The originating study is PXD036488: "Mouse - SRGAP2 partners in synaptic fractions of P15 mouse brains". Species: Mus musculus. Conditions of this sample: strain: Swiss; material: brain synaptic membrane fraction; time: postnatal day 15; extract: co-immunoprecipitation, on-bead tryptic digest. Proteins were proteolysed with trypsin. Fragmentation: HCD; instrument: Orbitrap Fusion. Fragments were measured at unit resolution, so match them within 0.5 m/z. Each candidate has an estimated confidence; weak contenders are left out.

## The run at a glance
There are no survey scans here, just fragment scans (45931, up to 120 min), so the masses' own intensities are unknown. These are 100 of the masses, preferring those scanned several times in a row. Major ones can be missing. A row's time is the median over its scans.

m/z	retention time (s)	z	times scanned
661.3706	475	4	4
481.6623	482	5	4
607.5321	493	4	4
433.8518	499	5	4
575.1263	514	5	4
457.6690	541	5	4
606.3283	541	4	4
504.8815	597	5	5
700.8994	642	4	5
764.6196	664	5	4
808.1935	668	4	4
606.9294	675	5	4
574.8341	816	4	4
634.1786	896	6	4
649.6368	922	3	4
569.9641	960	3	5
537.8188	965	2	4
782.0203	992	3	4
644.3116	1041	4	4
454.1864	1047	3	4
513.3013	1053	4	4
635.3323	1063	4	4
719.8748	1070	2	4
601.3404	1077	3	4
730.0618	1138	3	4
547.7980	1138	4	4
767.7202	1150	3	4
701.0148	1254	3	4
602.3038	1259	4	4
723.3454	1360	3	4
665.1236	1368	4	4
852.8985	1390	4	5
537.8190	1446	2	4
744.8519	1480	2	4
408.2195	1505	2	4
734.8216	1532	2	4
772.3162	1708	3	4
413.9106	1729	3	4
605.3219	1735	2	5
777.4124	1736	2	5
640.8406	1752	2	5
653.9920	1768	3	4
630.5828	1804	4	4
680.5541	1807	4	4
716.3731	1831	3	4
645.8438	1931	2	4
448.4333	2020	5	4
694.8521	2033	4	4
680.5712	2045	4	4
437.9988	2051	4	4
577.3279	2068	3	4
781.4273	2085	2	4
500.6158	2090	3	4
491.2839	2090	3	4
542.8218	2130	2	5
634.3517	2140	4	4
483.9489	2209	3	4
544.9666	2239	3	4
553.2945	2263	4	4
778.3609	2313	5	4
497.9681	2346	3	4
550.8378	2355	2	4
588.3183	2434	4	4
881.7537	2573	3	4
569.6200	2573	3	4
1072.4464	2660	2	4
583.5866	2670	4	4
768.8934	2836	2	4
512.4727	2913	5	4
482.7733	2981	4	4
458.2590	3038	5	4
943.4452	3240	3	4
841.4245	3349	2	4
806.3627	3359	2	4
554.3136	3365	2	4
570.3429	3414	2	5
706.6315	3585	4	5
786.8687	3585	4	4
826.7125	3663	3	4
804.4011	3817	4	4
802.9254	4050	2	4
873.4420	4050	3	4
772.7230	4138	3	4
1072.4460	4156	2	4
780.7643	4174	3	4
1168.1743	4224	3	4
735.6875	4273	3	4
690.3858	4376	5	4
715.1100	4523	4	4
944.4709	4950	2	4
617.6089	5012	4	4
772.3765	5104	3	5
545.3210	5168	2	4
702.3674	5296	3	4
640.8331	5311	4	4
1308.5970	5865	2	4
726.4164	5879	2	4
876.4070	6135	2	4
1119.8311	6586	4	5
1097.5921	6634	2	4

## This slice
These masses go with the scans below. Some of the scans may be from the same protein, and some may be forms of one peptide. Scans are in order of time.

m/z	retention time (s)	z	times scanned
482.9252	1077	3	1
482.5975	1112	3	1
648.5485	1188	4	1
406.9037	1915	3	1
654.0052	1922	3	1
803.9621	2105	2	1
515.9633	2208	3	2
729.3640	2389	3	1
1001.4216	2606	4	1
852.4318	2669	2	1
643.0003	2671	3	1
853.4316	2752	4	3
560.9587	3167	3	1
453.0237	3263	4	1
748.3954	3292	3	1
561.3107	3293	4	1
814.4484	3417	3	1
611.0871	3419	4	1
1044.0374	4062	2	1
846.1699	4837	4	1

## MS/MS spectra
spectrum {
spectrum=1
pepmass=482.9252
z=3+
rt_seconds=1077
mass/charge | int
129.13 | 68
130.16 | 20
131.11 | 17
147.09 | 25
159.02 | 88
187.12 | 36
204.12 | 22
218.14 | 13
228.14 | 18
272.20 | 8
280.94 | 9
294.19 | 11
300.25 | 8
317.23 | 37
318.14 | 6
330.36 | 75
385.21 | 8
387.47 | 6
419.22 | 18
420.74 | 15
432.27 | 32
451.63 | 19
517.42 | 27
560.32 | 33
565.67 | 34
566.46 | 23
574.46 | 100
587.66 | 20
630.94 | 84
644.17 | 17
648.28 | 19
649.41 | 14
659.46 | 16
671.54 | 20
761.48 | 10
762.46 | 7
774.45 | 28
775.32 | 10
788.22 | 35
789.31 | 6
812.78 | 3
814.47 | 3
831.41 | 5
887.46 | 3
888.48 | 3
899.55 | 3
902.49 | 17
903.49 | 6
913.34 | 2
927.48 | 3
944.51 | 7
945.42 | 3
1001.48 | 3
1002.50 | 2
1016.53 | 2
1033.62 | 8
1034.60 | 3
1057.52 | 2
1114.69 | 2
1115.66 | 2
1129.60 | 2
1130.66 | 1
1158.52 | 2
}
Peaks accounted for: y1-H2O 129.13, y1 147.09, a2 159.02, b2 187.12, y2 204.12, a3 272.20, y5^2 280.94, b3 300.25, y3 317.23, y6^2 330.36, y4 432.27, y8^2 451.63, y9^2 517.42, y5 560.32, b10^2 565.67, y10^2 574.46, y11^2 630.94, y6 659.46, y7 774.45, y7 13C 775.32, b7 788.22, b7 13C 789.31, b8 887.46, y8 902.49, y8 13C 903.49, y9 1033.62, y9 13C 1034.60
Call: N[Deamidated]AINMKDVKDLGK (98%)

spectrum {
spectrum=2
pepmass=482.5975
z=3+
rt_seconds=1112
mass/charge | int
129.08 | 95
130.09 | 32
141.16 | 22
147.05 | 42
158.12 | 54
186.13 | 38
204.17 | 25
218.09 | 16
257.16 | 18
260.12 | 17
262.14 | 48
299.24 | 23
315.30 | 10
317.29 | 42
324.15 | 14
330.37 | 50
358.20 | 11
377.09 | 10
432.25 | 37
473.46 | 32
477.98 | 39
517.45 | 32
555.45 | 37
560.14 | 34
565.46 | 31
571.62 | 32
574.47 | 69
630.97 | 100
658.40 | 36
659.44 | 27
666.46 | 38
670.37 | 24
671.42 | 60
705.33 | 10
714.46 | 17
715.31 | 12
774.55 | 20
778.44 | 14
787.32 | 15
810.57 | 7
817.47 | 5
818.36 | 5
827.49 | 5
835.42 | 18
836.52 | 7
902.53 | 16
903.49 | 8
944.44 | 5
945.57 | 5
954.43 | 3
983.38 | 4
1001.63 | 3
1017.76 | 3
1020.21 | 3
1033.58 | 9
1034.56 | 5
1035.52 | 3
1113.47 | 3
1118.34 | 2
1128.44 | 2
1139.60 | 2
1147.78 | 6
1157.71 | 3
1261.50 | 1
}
Against scan 1, this peptide measures about 0.98 Da lighter. Recurring here: that scan's y4, y6^2, y7, y8, y9, y9^2, y10^2 and y11^2.
Peaks accounted for: y1-H2O 129.08, y1 147.05, a2 158.12, b2 186.13, y2 204.17, b3 299.24, y3 317.29, y6^2 330.37, y4 432.25, y9^2 517.45, b10^2 565.46, y10^2 574.47, y11^2 630.97, y12^2 666.46, y7 774.55, b7 787.32, y8 902.53, y8 13C 903.49, y9 1033.58, y9 13C 1034.56, y10 1147.78
Call: NAINMKDVKDLGK (99%)

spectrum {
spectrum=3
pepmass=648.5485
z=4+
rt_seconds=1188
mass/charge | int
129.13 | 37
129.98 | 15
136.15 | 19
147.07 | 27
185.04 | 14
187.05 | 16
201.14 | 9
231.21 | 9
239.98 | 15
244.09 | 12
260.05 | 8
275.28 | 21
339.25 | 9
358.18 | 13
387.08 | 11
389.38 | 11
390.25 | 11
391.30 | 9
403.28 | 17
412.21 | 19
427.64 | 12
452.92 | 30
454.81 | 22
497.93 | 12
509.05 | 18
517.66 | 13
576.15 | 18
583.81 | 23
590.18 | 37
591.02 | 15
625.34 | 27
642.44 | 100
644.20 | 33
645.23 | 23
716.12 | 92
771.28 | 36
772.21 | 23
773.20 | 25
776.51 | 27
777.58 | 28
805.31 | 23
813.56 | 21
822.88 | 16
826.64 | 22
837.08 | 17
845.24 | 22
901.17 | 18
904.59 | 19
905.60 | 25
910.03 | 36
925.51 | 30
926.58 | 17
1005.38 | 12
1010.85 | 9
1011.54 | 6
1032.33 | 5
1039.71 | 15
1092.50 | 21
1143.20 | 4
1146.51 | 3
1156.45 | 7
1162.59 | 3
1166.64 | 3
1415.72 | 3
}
Peaks accounted for: y1-H2O or b2^2 129.13, y1 147.07, y2 275.28, y3 390.25, y8^2 403.28, b4-NH3 412.21, y5 576.15, b7-NH3 625.34, b7 642.44, prec-H2O^4 644.20, y14^2 716.12, b8 773.20, y8 805.31, y16^2 845.24, y17^2 910.03, y10 1005.38, y19^2 1010.85, y11 1092.50
Call: QQDGAAAMEMQPLKSAEGGDADDKK (99%)

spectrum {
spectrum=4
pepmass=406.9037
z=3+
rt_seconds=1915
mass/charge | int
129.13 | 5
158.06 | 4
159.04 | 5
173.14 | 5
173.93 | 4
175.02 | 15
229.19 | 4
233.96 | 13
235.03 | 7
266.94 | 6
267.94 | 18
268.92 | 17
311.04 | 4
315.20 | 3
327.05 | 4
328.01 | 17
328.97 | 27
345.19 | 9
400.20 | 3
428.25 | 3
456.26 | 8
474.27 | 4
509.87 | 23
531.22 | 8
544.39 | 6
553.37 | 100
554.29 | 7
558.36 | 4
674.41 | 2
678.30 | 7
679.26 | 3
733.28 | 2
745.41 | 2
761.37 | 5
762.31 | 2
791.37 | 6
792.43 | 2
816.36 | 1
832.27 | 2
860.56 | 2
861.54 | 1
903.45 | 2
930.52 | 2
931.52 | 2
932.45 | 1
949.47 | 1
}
Peaks accounted for: y1-NH3 158.06, y1 175.02, y3 345.19, b4 428.25, y4-H2O 456.26, y9^2 509.87, y5 531.22, y10^2 553.37, y6 678.30, y6 13C 679.26, b7 745.41, y7 791.37, y7 13C 792.43
Call: LSARIFGEVAR (99%)

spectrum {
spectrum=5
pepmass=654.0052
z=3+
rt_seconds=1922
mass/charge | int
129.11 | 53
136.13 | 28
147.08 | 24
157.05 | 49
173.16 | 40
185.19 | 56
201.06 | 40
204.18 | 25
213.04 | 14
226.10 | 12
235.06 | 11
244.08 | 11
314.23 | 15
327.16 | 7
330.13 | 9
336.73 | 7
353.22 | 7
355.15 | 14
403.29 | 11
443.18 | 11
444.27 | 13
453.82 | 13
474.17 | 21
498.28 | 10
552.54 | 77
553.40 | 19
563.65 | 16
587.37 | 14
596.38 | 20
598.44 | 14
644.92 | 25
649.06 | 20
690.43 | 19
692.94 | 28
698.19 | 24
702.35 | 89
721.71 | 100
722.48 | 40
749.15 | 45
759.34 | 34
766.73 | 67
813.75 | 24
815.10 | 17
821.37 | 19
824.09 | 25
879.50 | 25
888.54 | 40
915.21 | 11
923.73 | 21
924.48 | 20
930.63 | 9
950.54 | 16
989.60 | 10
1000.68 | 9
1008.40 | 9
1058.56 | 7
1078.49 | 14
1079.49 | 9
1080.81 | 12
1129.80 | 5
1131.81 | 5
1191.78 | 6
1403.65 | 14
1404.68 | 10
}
Peaks accounted for: y1-H2O 129.11, immonium Y 136.13, y1 147.08, a2 157.05, b2 185.19, b3 314.23, y3 403.29, b4 443.18, y4 474.17, y5 587.37, y10^2 596.38, y11-H2O^2 644.92, y12^2 702.35, y13^2 759.34, y14-H2O^2 815.10, y7 821.37, y14^2 824.09, y15-H2O^2 879.50, y15^2 888.54, y8 950.54, y9 1078.49, y9 13C 1079.49, y10 1191.78, y12 1403.65, y12 13C 1404.68
Call: LAEENPDLQEAYIAKQK (99%)

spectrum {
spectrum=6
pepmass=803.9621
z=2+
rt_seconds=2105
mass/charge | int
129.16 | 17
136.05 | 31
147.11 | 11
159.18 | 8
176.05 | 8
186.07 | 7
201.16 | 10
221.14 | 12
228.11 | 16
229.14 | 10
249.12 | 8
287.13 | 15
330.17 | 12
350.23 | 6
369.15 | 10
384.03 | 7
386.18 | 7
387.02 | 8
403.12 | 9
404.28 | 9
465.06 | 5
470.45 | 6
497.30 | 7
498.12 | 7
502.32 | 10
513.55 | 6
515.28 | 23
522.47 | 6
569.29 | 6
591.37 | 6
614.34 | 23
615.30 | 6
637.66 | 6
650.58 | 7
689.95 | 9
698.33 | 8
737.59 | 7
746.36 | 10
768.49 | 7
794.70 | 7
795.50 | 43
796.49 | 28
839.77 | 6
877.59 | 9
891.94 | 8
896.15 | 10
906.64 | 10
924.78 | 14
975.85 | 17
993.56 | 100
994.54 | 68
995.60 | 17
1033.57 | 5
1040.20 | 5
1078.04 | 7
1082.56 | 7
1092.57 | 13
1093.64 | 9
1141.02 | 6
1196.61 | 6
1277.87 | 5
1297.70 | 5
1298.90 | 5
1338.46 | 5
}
Peaks accounted for: y1-H2O 129.16, y1 147.11, a2 201.16, y2-H2O 228.11, b3 330.17, b4-H2O 369.15, b5-NH3 498.12, y4 502.32, b5 515.28, b6 614.34, b6 13C 615.30, y13^2 689.95, y6 698.33, y14^2 746.36, y7 795.50, y7 13C 796.49, y9 993.56, y9 13C 994.54, y10 1092.57, y10 13C 1093.64, y12 1277.87
Call: DLTGQVPTPPVKQVK (99%)

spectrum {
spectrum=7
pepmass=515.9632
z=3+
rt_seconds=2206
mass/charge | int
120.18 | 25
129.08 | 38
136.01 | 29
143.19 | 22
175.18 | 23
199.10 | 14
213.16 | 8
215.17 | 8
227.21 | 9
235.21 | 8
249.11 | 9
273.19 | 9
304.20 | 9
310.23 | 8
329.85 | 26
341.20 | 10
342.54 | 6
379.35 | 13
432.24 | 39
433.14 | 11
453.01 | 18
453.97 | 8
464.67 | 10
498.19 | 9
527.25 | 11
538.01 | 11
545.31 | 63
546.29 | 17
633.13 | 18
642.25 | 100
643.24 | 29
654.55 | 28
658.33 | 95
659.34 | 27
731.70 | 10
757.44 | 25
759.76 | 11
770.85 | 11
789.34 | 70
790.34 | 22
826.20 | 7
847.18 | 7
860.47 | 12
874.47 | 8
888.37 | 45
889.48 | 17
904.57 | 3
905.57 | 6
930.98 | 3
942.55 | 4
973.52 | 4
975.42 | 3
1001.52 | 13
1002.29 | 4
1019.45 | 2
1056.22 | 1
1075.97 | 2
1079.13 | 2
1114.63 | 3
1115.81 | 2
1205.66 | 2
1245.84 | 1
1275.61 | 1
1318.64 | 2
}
Peaks accounted for: immonium F 120.18, a1 129.08, y1 175.18, y4^2 273.19, y2 304.20, y5^2 329.85, b3 341.20, y6^2 379.35, y3 432.24, y3 13C 433.14, y7^2 453.01, b5 527.25, y4 545.31, y4 13C 546.29, b6 642.25, b6 13C 643.24, y5 658.33, y5 13C 659.34, y6 757.44, b7 789.34, b7 13C 790.34, b8 888.37, b8 13C 889.48, y7 904.57, a9 973.52, b9 1001.52, y8 1019.45, b10 1114.63, b10 13C 1115.81, y10 1205.66, y11 1318.64
Call: RAIGEDFVLLKER (99%)

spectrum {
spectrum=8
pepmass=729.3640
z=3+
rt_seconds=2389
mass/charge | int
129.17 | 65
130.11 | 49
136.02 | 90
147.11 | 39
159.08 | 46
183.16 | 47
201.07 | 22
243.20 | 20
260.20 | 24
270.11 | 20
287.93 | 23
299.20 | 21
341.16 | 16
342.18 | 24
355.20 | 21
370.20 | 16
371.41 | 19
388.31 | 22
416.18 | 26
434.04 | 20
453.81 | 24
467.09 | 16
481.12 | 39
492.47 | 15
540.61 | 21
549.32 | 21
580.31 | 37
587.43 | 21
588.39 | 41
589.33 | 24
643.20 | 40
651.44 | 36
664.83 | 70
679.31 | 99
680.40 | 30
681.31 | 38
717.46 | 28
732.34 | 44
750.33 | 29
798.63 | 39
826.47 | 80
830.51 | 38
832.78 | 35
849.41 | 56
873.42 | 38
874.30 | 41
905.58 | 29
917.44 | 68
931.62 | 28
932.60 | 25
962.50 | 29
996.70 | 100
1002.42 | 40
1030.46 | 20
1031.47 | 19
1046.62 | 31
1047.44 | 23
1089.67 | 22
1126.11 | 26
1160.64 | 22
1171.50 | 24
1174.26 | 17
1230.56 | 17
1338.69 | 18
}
Peaks accounted for: y1-H2O 129.17, y1 147.11, y2-NH3 243.20, y2 260.20, y3-H2O 370.20, y3 388.31, b11^2 453.81, b6 481.12, y5 588.39, y6 717.46, b9-H2O 732.34, b9 750.33, y7 830.51, b10 849.41, y8 931.62, y9 1046.62, y9 13C 1047.44
Call: HAGAGSPATVGSM[Oxidation]DTLETVQLK (99%)

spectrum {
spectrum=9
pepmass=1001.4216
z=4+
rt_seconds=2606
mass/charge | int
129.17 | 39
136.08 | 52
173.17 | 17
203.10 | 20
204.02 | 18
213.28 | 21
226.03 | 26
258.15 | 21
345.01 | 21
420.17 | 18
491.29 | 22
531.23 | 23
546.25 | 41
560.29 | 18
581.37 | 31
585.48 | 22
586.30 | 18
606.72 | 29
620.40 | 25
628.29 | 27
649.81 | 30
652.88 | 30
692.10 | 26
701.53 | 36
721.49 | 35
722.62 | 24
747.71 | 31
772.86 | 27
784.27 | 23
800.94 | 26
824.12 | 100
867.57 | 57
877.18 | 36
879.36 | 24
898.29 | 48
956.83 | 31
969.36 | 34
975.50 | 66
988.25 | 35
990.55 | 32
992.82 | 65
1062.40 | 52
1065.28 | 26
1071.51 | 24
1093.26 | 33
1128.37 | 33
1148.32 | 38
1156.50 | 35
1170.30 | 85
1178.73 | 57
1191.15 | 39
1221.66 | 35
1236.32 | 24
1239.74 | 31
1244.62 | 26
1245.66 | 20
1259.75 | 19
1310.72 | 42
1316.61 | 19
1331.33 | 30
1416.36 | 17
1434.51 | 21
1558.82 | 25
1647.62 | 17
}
Peaks accounted for: y1-H2O 129.17, immonium Y 136.08, b2 203.10, y2-H2O 258.15, y4 491.29, y8^2 531.23, b6 546.25, y5 620.40, b18^3 652.88, y13^2 824.12, y14^2 867.57, y7 898.29, b20^2 1071.51, b23-H2O^2 1170.30, b12-H2O 1221.66, b12 1239.74, b13 1310.72, y11 1434.51
Call: DSGGKTPGDFNYAYQKPEN[Deamidated]AAGSPDEEDYDYESQEK (40%); alternatively DSGGKTPGDFNYAYQ[Deamidated]KPENAAGSPDEEDYDYESQEK (20%); alternatively DSGGKTPGDFN[Deamidated]YAYQKPENAAGSPDEEDYDYESQEK (5%)
The doubt is over which residue is modified.

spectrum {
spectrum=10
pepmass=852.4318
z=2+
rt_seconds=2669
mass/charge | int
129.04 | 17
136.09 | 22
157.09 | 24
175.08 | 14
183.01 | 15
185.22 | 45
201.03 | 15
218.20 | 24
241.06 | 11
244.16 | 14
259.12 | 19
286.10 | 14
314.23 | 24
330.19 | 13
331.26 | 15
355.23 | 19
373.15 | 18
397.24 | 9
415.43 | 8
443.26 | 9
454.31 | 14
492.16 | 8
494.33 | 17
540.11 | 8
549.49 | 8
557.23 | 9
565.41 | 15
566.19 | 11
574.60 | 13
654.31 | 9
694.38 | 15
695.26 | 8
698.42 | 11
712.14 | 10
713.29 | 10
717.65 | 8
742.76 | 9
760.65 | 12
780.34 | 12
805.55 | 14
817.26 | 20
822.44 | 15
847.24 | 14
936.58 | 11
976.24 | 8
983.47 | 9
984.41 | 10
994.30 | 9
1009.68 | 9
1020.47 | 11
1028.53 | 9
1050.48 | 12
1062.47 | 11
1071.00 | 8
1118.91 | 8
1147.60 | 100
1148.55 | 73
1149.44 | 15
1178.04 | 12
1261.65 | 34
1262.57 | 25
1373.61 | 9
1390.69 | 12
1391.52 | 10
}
Compared with scan 5, this peptide measures about 256.14 Da lighter. The peaks in common include that scan's b2, b3 and b4. Moved by the same mass: that scan's y4 to 218.20 (y2 here), y5 to 331.26 (y3 here), y7 to 565.41 (y5 here), y8 to 694.38 (y6 here), y9 to 822.44 (y7 here).
Peaks accounted for: y1-H2O 129.04, immonium Y 136.09, a2 157.09, b2 185.22, y2 218.20, b3 314.23, y3 331.26, b4 443.26, y4 494.33, b5 557.23, y5 565.41, y10^2 574.60, b6 654.31, y6 694.38, y6 13C 695.26, y13^2 760.65, y7 822.44, y9 1050.48, y10 1147.60, y10 13C 1148.55, y11 1261.65, y11 13C 1262.57, b12 1373.61, y12 1390.69, y12 13C 1391.52
Call: LAEENPDLQEAYIAK (99%)

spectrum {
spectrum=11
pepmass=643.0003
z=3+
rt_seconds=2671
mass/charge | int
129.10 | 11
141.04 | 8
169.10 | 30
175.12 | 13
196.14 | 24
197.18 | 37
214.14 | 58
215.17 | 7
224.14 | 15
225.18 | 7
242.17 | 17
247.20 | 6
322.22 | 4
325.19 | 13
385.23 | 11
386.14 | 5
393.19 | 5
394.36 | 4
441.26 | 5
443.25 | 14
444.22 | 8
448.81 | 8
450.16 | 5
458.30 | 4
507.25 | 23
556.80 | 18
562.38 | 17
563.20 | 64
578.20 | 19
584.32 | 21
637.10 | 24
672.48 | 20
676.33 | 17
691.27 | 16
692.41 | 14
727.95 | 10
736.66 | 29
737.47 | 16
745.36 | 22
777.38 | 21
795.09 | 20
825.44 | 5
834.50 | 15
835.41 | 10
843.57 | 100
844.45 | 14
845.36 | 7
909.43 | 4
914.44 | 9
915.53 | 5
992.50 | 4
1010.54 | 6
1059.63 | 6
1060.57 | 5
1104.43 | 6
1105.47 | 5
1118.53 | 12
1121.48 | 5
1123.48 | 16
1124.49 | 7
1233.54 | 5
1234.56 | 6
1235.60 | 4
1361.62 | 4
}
Peaks accounted for: y1 175.12, a2 214.14, b2-H2O 224.14, b2 242.17, b3-NH3 322.22, b9^2 507.25, y4 563.20, prec-H2O^3 637.10, y11-H2O^2 672.48, y5 676.33, y12^2 745.36, y6 777.38, y13^2 795.09, y14-H2O^2 834.50, y14^2 843.57, y7 914.44, y7 13C 915.53, y9 1118.53, b11-NH3 1234.56, b11-NH3 13C 1235.60, y11 1361.62
Call: QLPVQQDGFHTLPYQR (99%)

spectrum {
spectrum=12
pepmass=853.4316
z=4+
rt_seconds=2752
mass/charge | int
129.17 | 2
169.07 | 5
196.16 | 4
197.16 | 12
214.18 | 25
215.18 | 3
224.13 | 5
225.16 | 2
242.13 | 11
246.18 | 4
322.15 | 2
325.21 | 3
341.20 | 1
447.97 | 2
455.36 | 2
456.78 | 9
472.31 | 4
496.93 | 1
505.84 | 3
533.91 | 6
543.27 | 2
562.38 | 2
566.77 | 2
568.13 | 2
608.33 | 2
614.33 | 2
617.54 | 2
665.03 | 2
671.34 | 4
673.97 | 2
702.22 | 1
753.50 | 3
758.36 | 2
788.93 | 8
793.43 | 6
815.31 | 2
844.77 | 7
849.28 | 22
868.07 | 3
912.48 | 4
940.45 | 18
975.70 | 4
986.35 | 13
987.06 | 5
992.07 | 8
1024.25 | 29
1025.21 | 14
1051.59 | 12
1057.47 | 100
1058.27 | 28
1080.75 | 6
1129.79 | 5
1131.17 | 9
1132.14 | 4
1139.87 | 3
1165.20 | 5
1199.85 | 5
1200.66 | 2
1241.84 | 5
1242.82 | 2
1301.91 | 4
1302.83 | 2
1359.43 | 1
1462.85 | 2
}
Peaks accounted for: a2 214.18, b2-H2O 224.13, b2 242.13, y2 246.18, y10^2 456.78, y4 472.31, y12^2 533.91, y7 671.34, y8 758.36, y9 815.31, y10 912.48, y21^2 975.70, y30^3 992.07, y22^2 1024.25, y32-H2O^3 or y32-NH3^3 1051.59, y32^3 1057.47, y23^2 1080.75, y24^2 1131.17, y25^2 1199.85, y27^2 1301.91
Call: QLPVQQDGFHTLPYQRGPAGPGPGPGSGAAPEAR (99%)

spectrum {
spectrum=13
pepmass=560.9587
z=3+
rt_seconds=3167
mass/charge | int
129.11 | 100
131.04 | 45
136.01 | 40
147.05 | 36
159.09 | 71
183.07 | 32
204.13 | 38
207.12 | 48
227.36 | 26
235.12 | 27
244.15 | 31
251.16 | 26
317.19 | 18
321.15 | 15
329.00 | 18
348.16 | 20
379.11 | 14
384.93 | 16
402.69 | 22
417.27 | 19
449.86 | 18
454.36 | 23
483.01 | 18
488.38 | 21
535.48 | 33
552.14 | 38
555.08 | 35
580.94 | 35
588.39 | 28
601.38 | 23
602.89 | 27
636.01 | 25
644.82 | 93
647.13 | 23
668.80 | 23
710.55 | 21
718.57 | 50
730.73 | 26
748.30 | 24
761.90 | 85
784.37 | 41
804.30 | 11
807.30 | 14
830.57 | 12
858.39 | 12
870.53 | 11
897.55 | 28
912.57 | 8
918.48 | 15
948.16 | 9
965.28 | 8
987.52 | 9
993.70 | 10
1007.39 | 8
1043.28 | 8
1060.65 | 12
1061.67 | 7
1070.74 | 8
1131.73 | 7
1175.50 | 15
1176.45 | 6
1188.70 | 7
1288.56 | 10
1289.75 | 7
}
Peaks accounted for: y1-H2O 129.11, a2 131.04, immonium Y 136.01, y1 147.05, b2 159.09, y2 204.13, y3 317.19, y4 454.36, prec-H2O^3 555.08, y10^2 588.39, y11-H2O^2 636.01, y11^2 644.82, y12^2 718.57, y13^2 761.90, b7 or y7 784.37, y8 897.55, y9 1060.65, y9 13C 1061.67, y10 1175.50, y10 13C 1176.45, y11 1288.56, y11 13C 1289.75
Call: GTSFLDYLSDKHLGK (99%)

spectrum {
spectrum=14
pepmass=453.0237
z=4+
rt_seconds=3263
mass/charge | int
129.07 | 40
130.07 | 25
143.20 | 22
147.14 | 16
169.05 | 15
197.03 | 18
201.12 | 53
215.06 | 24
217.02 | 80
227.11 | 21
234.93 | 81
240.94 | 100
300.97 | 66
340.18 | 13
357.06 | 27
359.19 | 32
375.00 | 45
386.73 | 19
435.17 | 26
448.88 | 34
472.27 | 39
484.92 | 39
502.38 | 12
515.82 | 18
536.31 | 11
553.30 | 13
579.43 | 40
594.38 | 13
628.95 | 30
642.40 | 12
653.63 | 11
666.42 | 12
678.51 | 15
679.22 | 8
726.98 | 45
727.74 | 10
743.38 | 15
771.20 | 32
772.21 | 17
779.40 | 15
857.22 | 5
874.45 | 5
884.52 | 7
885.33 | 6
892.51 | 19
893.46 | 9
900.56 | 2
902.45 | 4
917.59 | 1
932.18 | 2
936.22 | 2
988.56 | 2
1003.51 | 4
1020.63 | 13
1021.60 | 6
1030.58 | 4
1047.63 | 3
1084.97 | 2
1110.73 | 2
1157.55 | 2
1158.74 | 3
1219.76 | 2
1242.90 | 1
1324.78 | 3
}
Peaks accounted for: y1-H2O 129.07, y1 147.14, b2-NH3 227.11, b3-NH3 340.18, b3 357.06, prec-H2O^4 448.88, y12^3 484.92, b9^2 515.82, b5-NH3 536.31, b5 553.30, y4 or y9^2 579.43, y10^2 628.95, y5 666.42, y11^2 678.51, y12^2 726.98, y6 779.40, y7-H2O 874.45, y7 892.51, y7 13C 893.46, b8-NH3 900.56, b8 917.59, y8-NH3 1003.51, y8 1020.63, y8 13C 1021.60, b9 1030.58, y9 1157.55
Call: KDIPVVHQLLSRYLK (99%)

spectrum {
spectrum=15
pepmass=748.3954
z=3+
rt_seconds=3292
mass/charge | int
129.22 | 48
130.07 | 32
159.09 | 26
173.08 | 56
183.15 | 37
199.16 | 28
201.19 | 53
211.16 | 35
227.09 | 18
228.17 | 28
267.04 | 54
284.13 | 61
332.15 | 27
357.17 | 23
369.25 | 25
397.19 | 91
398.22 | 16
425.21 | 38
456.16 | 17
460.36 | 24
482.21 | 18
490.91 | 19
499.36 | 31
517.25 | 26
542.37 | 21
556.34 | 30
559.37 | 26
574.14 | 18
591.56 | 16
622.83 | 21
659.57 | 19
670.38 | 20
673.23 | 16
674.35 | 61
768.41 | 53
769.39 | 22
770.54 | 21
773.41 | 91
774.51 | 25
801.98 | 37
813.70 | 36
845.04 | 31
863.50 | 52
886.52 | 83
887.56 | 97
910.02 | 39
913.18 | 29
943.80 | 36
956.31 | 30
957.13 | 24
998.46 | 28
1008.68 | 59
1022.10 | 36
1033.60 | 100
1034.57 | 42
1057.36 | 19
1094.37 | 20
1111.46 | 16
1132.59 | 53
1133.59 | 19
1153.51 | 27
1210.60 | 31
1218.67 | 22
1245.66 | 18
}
Peaks accounted for: a2 173.08, b2-H2O 183.15, b2 201.19, b3 332.15, y4-NH3 482.21, y4 499.36, y13^2 670.38, y7 768.41, y7 13C 769.39, y17^2 863.50, y18^2 913.18, y19^2 956.31, y20^2 1022.10, y11 1153.51
Call: SLMSVSGIESVNGDVPATPVKR (90%)

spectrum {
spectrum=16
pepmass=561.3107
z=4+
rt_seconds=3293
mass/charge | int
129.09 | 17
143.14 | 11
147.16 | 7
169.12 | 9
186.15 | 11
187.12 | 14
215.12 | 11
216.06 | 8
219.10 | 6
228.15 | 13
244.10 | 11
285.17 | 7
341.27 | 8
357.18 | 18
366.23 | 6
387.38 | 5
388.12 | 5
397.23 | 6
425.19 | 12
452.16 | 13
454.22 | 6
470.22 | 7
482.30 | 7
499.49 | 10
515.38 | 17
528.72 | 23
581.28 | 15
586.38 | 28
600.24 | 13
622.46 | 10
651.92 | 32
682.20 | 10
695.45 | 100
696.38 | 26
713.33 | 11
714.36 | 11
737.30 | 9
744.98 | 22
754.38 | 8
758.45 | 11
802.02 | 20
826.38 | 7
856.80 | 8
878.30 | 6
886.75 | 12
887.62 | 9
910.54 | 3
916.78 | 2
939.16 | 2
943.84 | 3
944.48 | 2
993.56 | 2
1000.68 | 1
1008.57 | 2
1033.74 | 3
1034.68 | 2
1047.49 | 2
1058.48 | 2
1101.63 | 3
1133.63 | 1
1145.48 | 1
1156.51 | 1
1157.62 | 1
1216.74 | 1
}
Peaks accounted for: y1-H2O 129.09, y1 147.16, b2 228.15, y3-H2O 341.27, b3 357.18, b4-H2O 452.16, b4 470.22, y4 515.38, y10^2 586.38, b12^2 or b6-H2O 622.46, y11^2 651.92, y12^2 695.45, b7-NH3 737.30, y13^2 744.98, b7 754.38, y6 758.45, y14^2 802.02, y17^2 943.84
Call: LNEIGLNVSMDGQLKDRLVK (99%)

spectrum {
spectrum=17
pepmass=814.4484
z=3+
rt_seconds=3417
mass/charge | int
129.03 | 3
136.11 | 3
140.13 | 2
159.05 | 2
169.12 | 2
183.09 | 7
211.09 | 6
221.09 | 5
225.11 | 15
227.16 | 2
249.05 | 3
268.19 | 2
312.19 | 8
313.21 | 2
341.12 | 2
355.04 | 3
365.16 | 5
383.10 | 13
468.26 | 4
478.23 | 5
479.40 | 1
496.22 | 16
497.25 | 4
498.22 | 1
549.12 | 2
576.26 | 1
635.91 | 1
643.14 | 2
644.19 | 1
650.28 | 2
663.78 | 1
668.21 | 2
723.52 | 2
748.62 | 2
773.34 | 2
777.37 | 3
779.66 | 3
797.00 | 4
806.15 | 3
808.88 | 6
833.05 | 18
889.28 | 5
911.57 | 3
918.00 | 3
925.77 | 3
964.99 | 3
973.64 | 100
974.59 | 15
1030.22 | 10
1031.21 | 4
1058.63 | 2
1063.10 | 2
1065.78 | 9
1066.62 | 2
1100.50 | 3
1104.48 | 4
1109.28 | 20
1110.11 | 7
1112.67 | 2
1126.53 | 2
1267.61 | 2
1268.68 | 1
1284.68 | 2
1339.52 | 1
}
Peaks accounted for: b2 225.11, b3 312.19, b4-H2O 365.16, b4 383.10, a5 468.26, b5 496.22, b5 13C 497.25, b8 777.37, y16^2 833.05, y19^2 or b10 973.64, y20^2 1030.22, y21^2 1065.78, y22^2 1109.28, y12-NH3 1267.61, y12-NH3 13C 1268.68, y12 1284.68
Call: SHSALPALPVAIPGSAETRLPNSR (90%)

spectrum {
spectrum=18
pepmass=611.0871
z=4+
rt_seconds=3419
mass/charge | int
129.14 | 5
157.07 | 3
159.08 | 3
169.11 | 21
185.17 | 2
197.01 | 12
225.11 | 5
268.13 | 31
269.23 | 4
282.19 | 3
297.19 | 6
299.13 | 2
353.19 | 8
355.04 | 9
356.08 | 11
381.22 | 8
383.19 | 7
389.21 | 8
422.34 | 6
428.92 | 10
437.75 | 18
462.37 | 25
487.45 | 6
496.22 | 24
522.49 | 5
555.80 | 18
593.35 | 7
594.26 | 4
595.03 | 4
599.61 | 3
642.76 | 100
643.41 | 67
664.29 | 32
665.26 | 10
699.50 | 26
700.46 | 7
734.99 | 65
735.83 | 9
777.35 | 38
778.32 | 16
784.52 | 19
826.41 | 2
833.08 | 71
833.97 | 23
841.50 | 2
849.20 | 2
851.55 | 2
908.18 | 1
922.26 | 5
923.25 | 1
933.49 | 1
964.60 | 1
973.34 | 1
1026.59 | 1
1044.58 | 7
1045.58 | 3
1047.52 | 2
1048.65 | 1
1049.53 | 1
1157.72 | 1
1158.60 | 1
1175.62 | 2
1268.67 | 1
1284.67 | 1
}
The same neutral mass as scan 17, in a different charge state and at about the same time. Shared peaks include that scan's b2, b4, b5, b8, y12 and y16^2.
Peaks accounted for: a2 197.01, b2 225.11, b6^2 297.19, a4 355.04, b4 383.19, b8^2 389.21, y7^2 422.34, y12^3 or b9-H2O^2 428.92, b9^2 437.75, b5 496.22, y16^3 555.80, b6 593.35, y12^2 642.76, b7 664.29, b7 13C 665.26, y13^2 699.50, y14^2 734.99, b8 777.35, b8 13C 778.32, y15^2 784.52, y16^2 833.08, b11 1044.58, b11 13C 1045.58, b12 1157.72, y12 1284.67
Call: SHSALPALPVAIPGSAETRLPNSR (99%)

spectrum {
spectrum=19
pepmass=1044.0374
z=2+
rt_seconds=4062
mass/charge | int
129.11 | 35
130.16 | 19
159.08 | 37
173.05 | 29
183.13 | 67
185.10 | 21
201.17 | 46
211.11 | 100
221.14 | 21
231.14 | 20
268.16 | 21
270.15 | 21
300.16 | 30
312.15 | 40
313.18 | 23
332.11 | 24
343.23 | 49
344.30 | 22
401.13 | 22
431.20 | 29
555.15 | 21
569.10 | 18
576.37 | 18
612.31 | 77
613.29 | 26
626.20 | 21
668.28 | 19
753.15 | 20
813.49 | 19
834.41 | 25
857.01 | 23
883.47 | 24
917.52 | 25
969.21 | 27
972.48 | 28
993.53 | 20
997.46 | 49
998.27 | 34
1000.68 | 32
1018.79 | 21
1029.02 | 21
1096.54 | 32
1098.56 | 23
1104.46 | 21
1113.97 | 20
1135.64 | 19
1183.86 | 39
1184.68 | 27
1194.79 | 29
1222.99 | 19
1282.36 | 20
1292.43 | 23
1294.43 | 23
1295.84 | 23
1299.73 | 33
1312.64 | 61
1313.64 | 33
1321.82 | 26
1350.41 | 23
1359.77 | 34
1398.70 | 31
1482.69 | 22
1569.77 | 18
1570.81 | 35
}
Against scan 15, the neutral mass is about 156.10 Da lighter. Recurring here: that scan's b2 and b3. Shifted by that mass: scan 15's y4 to 343.23 (y3 here), y7 to 612.31 (y6 here), y11 to 997.46 (y10 here).
Peaks accounted for: y1-H2O 129.11, a2 173.05, b2-H2O 183.13, b2 201.17, b3 332.11, y3 343.23, b4-H2O 401.13, y6 612.31, y6 13C 613.29, y9 883.47, y10 997.46, y10 13C 998.27, y20^2 1000.68, y11 1096.54, y13 1312.64, y13 13C 1313.64, y15 1482.69, y16 1569.77
Call: SLMSVSGIESVNGDVPATPVK (99%)

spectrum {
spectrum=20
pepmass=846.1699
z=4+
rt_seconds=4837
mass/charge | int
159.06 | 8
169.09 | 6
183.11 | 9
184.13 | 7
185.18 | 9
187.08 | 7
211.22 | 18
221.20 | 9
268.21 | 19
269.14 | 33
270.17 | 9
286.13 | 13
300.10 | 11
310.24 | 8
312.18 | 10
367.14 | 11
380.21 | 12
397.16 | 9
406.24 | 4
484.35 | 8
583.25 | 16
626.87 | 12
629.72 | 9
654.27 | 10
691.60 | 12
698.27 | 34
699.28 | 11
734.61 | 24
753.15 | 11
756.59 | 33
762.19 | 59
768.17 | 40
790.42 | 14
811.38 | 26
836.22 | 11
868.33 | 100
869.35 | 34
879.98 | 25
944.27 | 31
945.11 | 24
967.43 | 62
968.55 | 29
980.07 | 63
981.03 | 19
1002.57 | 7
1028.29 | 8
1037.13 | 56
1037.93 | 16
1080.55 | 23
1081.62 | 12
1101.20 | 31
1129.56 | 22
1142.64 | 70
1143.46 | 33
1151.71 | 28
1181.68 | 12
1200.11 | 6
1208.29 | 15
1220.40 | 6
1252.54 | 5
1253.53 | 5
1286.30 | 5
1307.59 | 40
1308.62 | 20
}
Peaks accounted for: immonium W 159.06, y2 269.14, b2 300.10, y3-NH3 380.21, y3 397.16, y6^2 406.24, y8^2 484.35, y4 583.25, b10^2 626.87, y5 698.27, y5 13C 699.28, b19^3 734.61, b20^3 768.17, y6 811.38, y7 868.33, y7 13C 869.35, b15^2 879.98, b16^2 944.27, y8 967.43, y8 13C 968.55, b17^2 980.07, b18^2 1037.13, y9 1080.55, y9 13C 1081.62, b19^2 1101.20, b20-H2O^2 1142.64, b20^2 1151.71, y10 1181.68, b21^2 1208.29, b10 1252.54, b10 13C 1253.53, b23^2 1286.30
Call: LWQQHSITEEIGHAQEANQTLVGIDWQHL (99%)

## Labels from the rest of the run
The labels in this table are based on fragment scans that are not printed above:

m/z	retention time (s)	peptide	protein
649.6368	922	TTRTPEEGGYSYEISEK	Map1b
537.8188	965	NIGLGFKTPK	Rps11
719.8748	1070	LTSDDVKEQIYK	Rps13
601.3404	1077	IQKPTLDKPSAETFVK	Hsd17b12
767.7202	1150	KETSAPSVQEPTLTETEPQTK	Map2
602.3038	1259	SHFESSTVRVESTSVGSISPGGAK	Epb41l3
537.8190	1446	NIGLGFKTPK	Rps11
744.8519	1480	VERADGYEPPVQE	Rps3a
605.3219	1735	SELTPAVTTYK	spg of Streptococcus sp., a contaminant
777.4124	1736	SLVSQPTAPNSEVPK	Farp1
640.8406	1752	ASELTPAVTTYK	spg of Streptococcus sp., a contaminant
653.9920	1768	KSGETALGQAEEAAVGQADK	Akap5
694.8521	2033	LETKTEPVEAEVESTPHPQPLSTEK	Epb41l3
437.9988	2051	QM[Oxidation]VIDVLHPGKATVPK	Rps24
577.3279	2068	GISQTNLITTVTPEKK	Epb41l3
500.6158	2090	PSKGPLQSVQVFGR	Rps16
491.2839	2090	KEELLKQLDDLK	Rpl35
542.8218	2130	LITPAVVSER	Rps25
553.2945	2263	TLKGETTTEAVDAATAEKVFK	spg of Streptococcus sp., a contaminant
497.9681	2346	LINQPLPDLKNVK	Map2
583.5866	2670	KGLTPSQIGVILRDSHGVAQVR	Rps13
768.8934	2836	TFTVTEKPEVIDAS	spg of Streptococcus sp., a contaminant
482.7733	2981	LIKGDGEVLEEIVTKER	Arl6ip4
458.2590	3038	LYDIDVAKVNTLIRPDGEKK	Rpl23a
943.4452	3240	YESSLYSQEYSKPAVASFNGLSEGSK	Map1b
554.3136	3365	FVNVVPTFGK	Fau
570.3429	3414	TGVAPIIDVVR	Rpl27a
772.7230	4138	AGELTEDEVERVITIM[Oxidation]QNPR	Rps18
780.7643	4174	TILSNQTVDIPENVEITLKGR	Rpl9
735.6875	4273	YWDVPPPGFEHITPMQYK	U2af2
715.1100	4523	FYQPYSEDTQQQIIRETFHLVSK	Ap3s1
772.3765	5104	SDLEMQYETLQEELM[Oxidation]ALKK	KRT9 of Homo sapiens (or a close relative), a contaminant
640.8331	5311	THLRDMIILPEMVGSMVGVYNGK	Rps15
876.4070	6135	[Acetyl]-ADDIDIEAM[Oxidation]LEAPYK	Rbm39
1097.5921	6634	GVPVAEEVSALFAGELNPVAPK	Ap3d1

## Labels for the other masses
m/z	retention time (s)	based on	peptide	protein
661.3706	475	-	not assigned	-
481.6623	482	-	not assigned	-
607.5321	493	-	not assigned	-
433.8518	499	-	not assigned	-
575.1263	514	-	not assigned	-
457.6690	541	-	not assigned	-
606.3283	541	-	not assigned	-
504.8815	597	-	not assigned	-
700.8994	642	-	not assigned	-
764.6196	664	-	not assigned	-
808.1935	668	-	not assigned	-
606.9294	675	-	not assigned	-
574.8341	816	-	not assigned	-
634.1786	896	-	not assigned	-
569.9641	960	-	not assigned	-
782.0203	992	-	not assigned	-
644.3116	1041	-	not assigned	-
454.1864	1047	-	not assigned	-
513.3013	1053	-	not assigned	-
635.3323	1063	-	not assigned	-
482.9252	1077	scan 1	N[Deamidated]AINMKDVKDLGK	Syt1
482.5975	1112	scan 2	NAINMKDVKDLGK	Syt1
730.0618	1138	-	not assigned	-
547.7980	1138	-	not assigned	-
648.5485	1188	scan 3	QQDGAAAMEMQPLKSAEGGDADDKK	Atp2b2
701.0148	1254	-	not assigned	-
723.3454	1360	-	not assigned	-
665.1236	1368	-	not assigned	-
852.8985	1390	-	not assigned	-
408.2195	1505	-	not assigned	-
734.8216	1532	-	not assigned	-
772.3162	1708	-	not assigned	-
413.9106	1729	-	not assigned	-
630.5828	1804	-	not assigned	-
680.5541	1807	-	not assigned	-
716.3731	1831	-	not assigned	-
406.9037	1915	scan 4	LSARIFGEVAR	Mrps33
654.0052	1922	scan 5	LAEENPDLQEAYIAKQK	Gdap1
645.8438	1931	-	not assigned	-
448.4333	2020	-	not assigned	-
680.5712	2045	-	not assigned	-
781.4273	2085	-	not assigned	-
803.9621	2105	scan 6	DLTGQVPTPPVKQVK	Map1b
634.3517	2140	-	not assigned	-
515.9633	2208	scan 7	RAIGEDFVLLKER	Mink1
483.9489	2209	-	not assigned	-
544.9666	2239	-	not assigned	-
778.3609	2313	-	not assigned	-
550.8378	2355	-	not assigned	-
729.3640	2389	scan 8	HAGAGSPATVGSM[Oxidation]DTLETVQLK	Tspyl5
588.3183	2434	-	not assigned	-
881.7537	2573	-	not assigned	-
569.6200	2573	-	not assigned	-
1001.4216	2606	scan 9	DSGGKTPGDFNYAYQKPEN[Deamidated]AAGSPDEEDYDYESQEK (only a guess)	Map1b, if the peptide is right
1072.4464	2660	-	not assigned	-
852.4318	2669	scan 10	LAEENPDLQEAYIAK	Gdap1
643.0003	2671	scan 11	QLPVQQDGFHTLPYQR	Dlgap3
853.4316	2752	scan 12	QLPVQQDGFHTLPYQRGPAGPGPGPGSGAAPEAR	Dlgap3
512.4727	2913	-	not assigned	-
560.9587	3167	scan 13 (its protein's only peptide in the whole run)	GTSFLDYLSDKHLGK	Bltp3b (rests on one peptide)
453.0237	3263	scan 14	KDIPVVHQLLSRYLK	Nmt1
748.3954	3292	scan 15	SLMSVSGIESVNGDVPATPVKR	Rell1
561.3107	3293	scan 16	LNEIGLNVSMDGQLKDRLVK	Map4 (or a close relative)
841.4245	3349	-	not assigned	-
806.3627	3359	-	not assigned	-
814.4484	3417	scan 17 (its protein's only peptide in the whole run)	SHSALPALPVAIPGSAETRLPNSR	Usp6nl (rests on one peptide)
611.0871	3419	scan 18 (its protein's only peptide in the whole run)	SHSALPALPVAIPGSAETRLPNSR	Usp6nl (rests on one peptide)
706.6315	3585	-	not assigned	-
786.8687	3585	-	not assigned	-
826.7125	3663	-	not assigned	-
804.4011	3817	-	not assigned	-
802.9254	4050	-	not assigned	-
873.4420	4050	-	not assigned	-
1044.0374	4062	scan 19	SLMSVSGIESVNGDVPATPVK	Rell1
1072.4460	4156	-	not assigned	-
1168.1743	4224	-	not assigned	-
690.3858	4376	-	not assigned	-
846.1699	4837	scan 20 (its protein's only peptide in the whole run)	LWQQHSITEEIGHAQEANQTLVGIDWQHL	Ubr2 (rests on one peptide)
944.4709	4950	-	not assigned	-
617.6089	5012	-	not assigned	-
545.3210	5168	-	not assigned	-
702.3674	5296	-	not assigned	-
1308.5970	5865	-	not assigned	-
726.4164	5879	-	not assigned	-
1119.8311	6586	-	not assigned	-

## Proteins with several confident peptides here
- Scans 5 and 10: 2 peptides of Ganglioside-induced differentiation-associated protein 1 (Gdap1, O88741). These scans cover residues 174-190 of its 358 residues.
- Scans 11 and 12: 2 peptides of Disks large-associated protein 3 (Dlgap3, Q6PFD5). These scans cover residues 129-162 of its 977 residues.
- Scans 15 and 19: 2 peptides of RELT-like protein 1 (Rell1, Q8K2J7). These scans cover residues 245-266 of its 272 residues.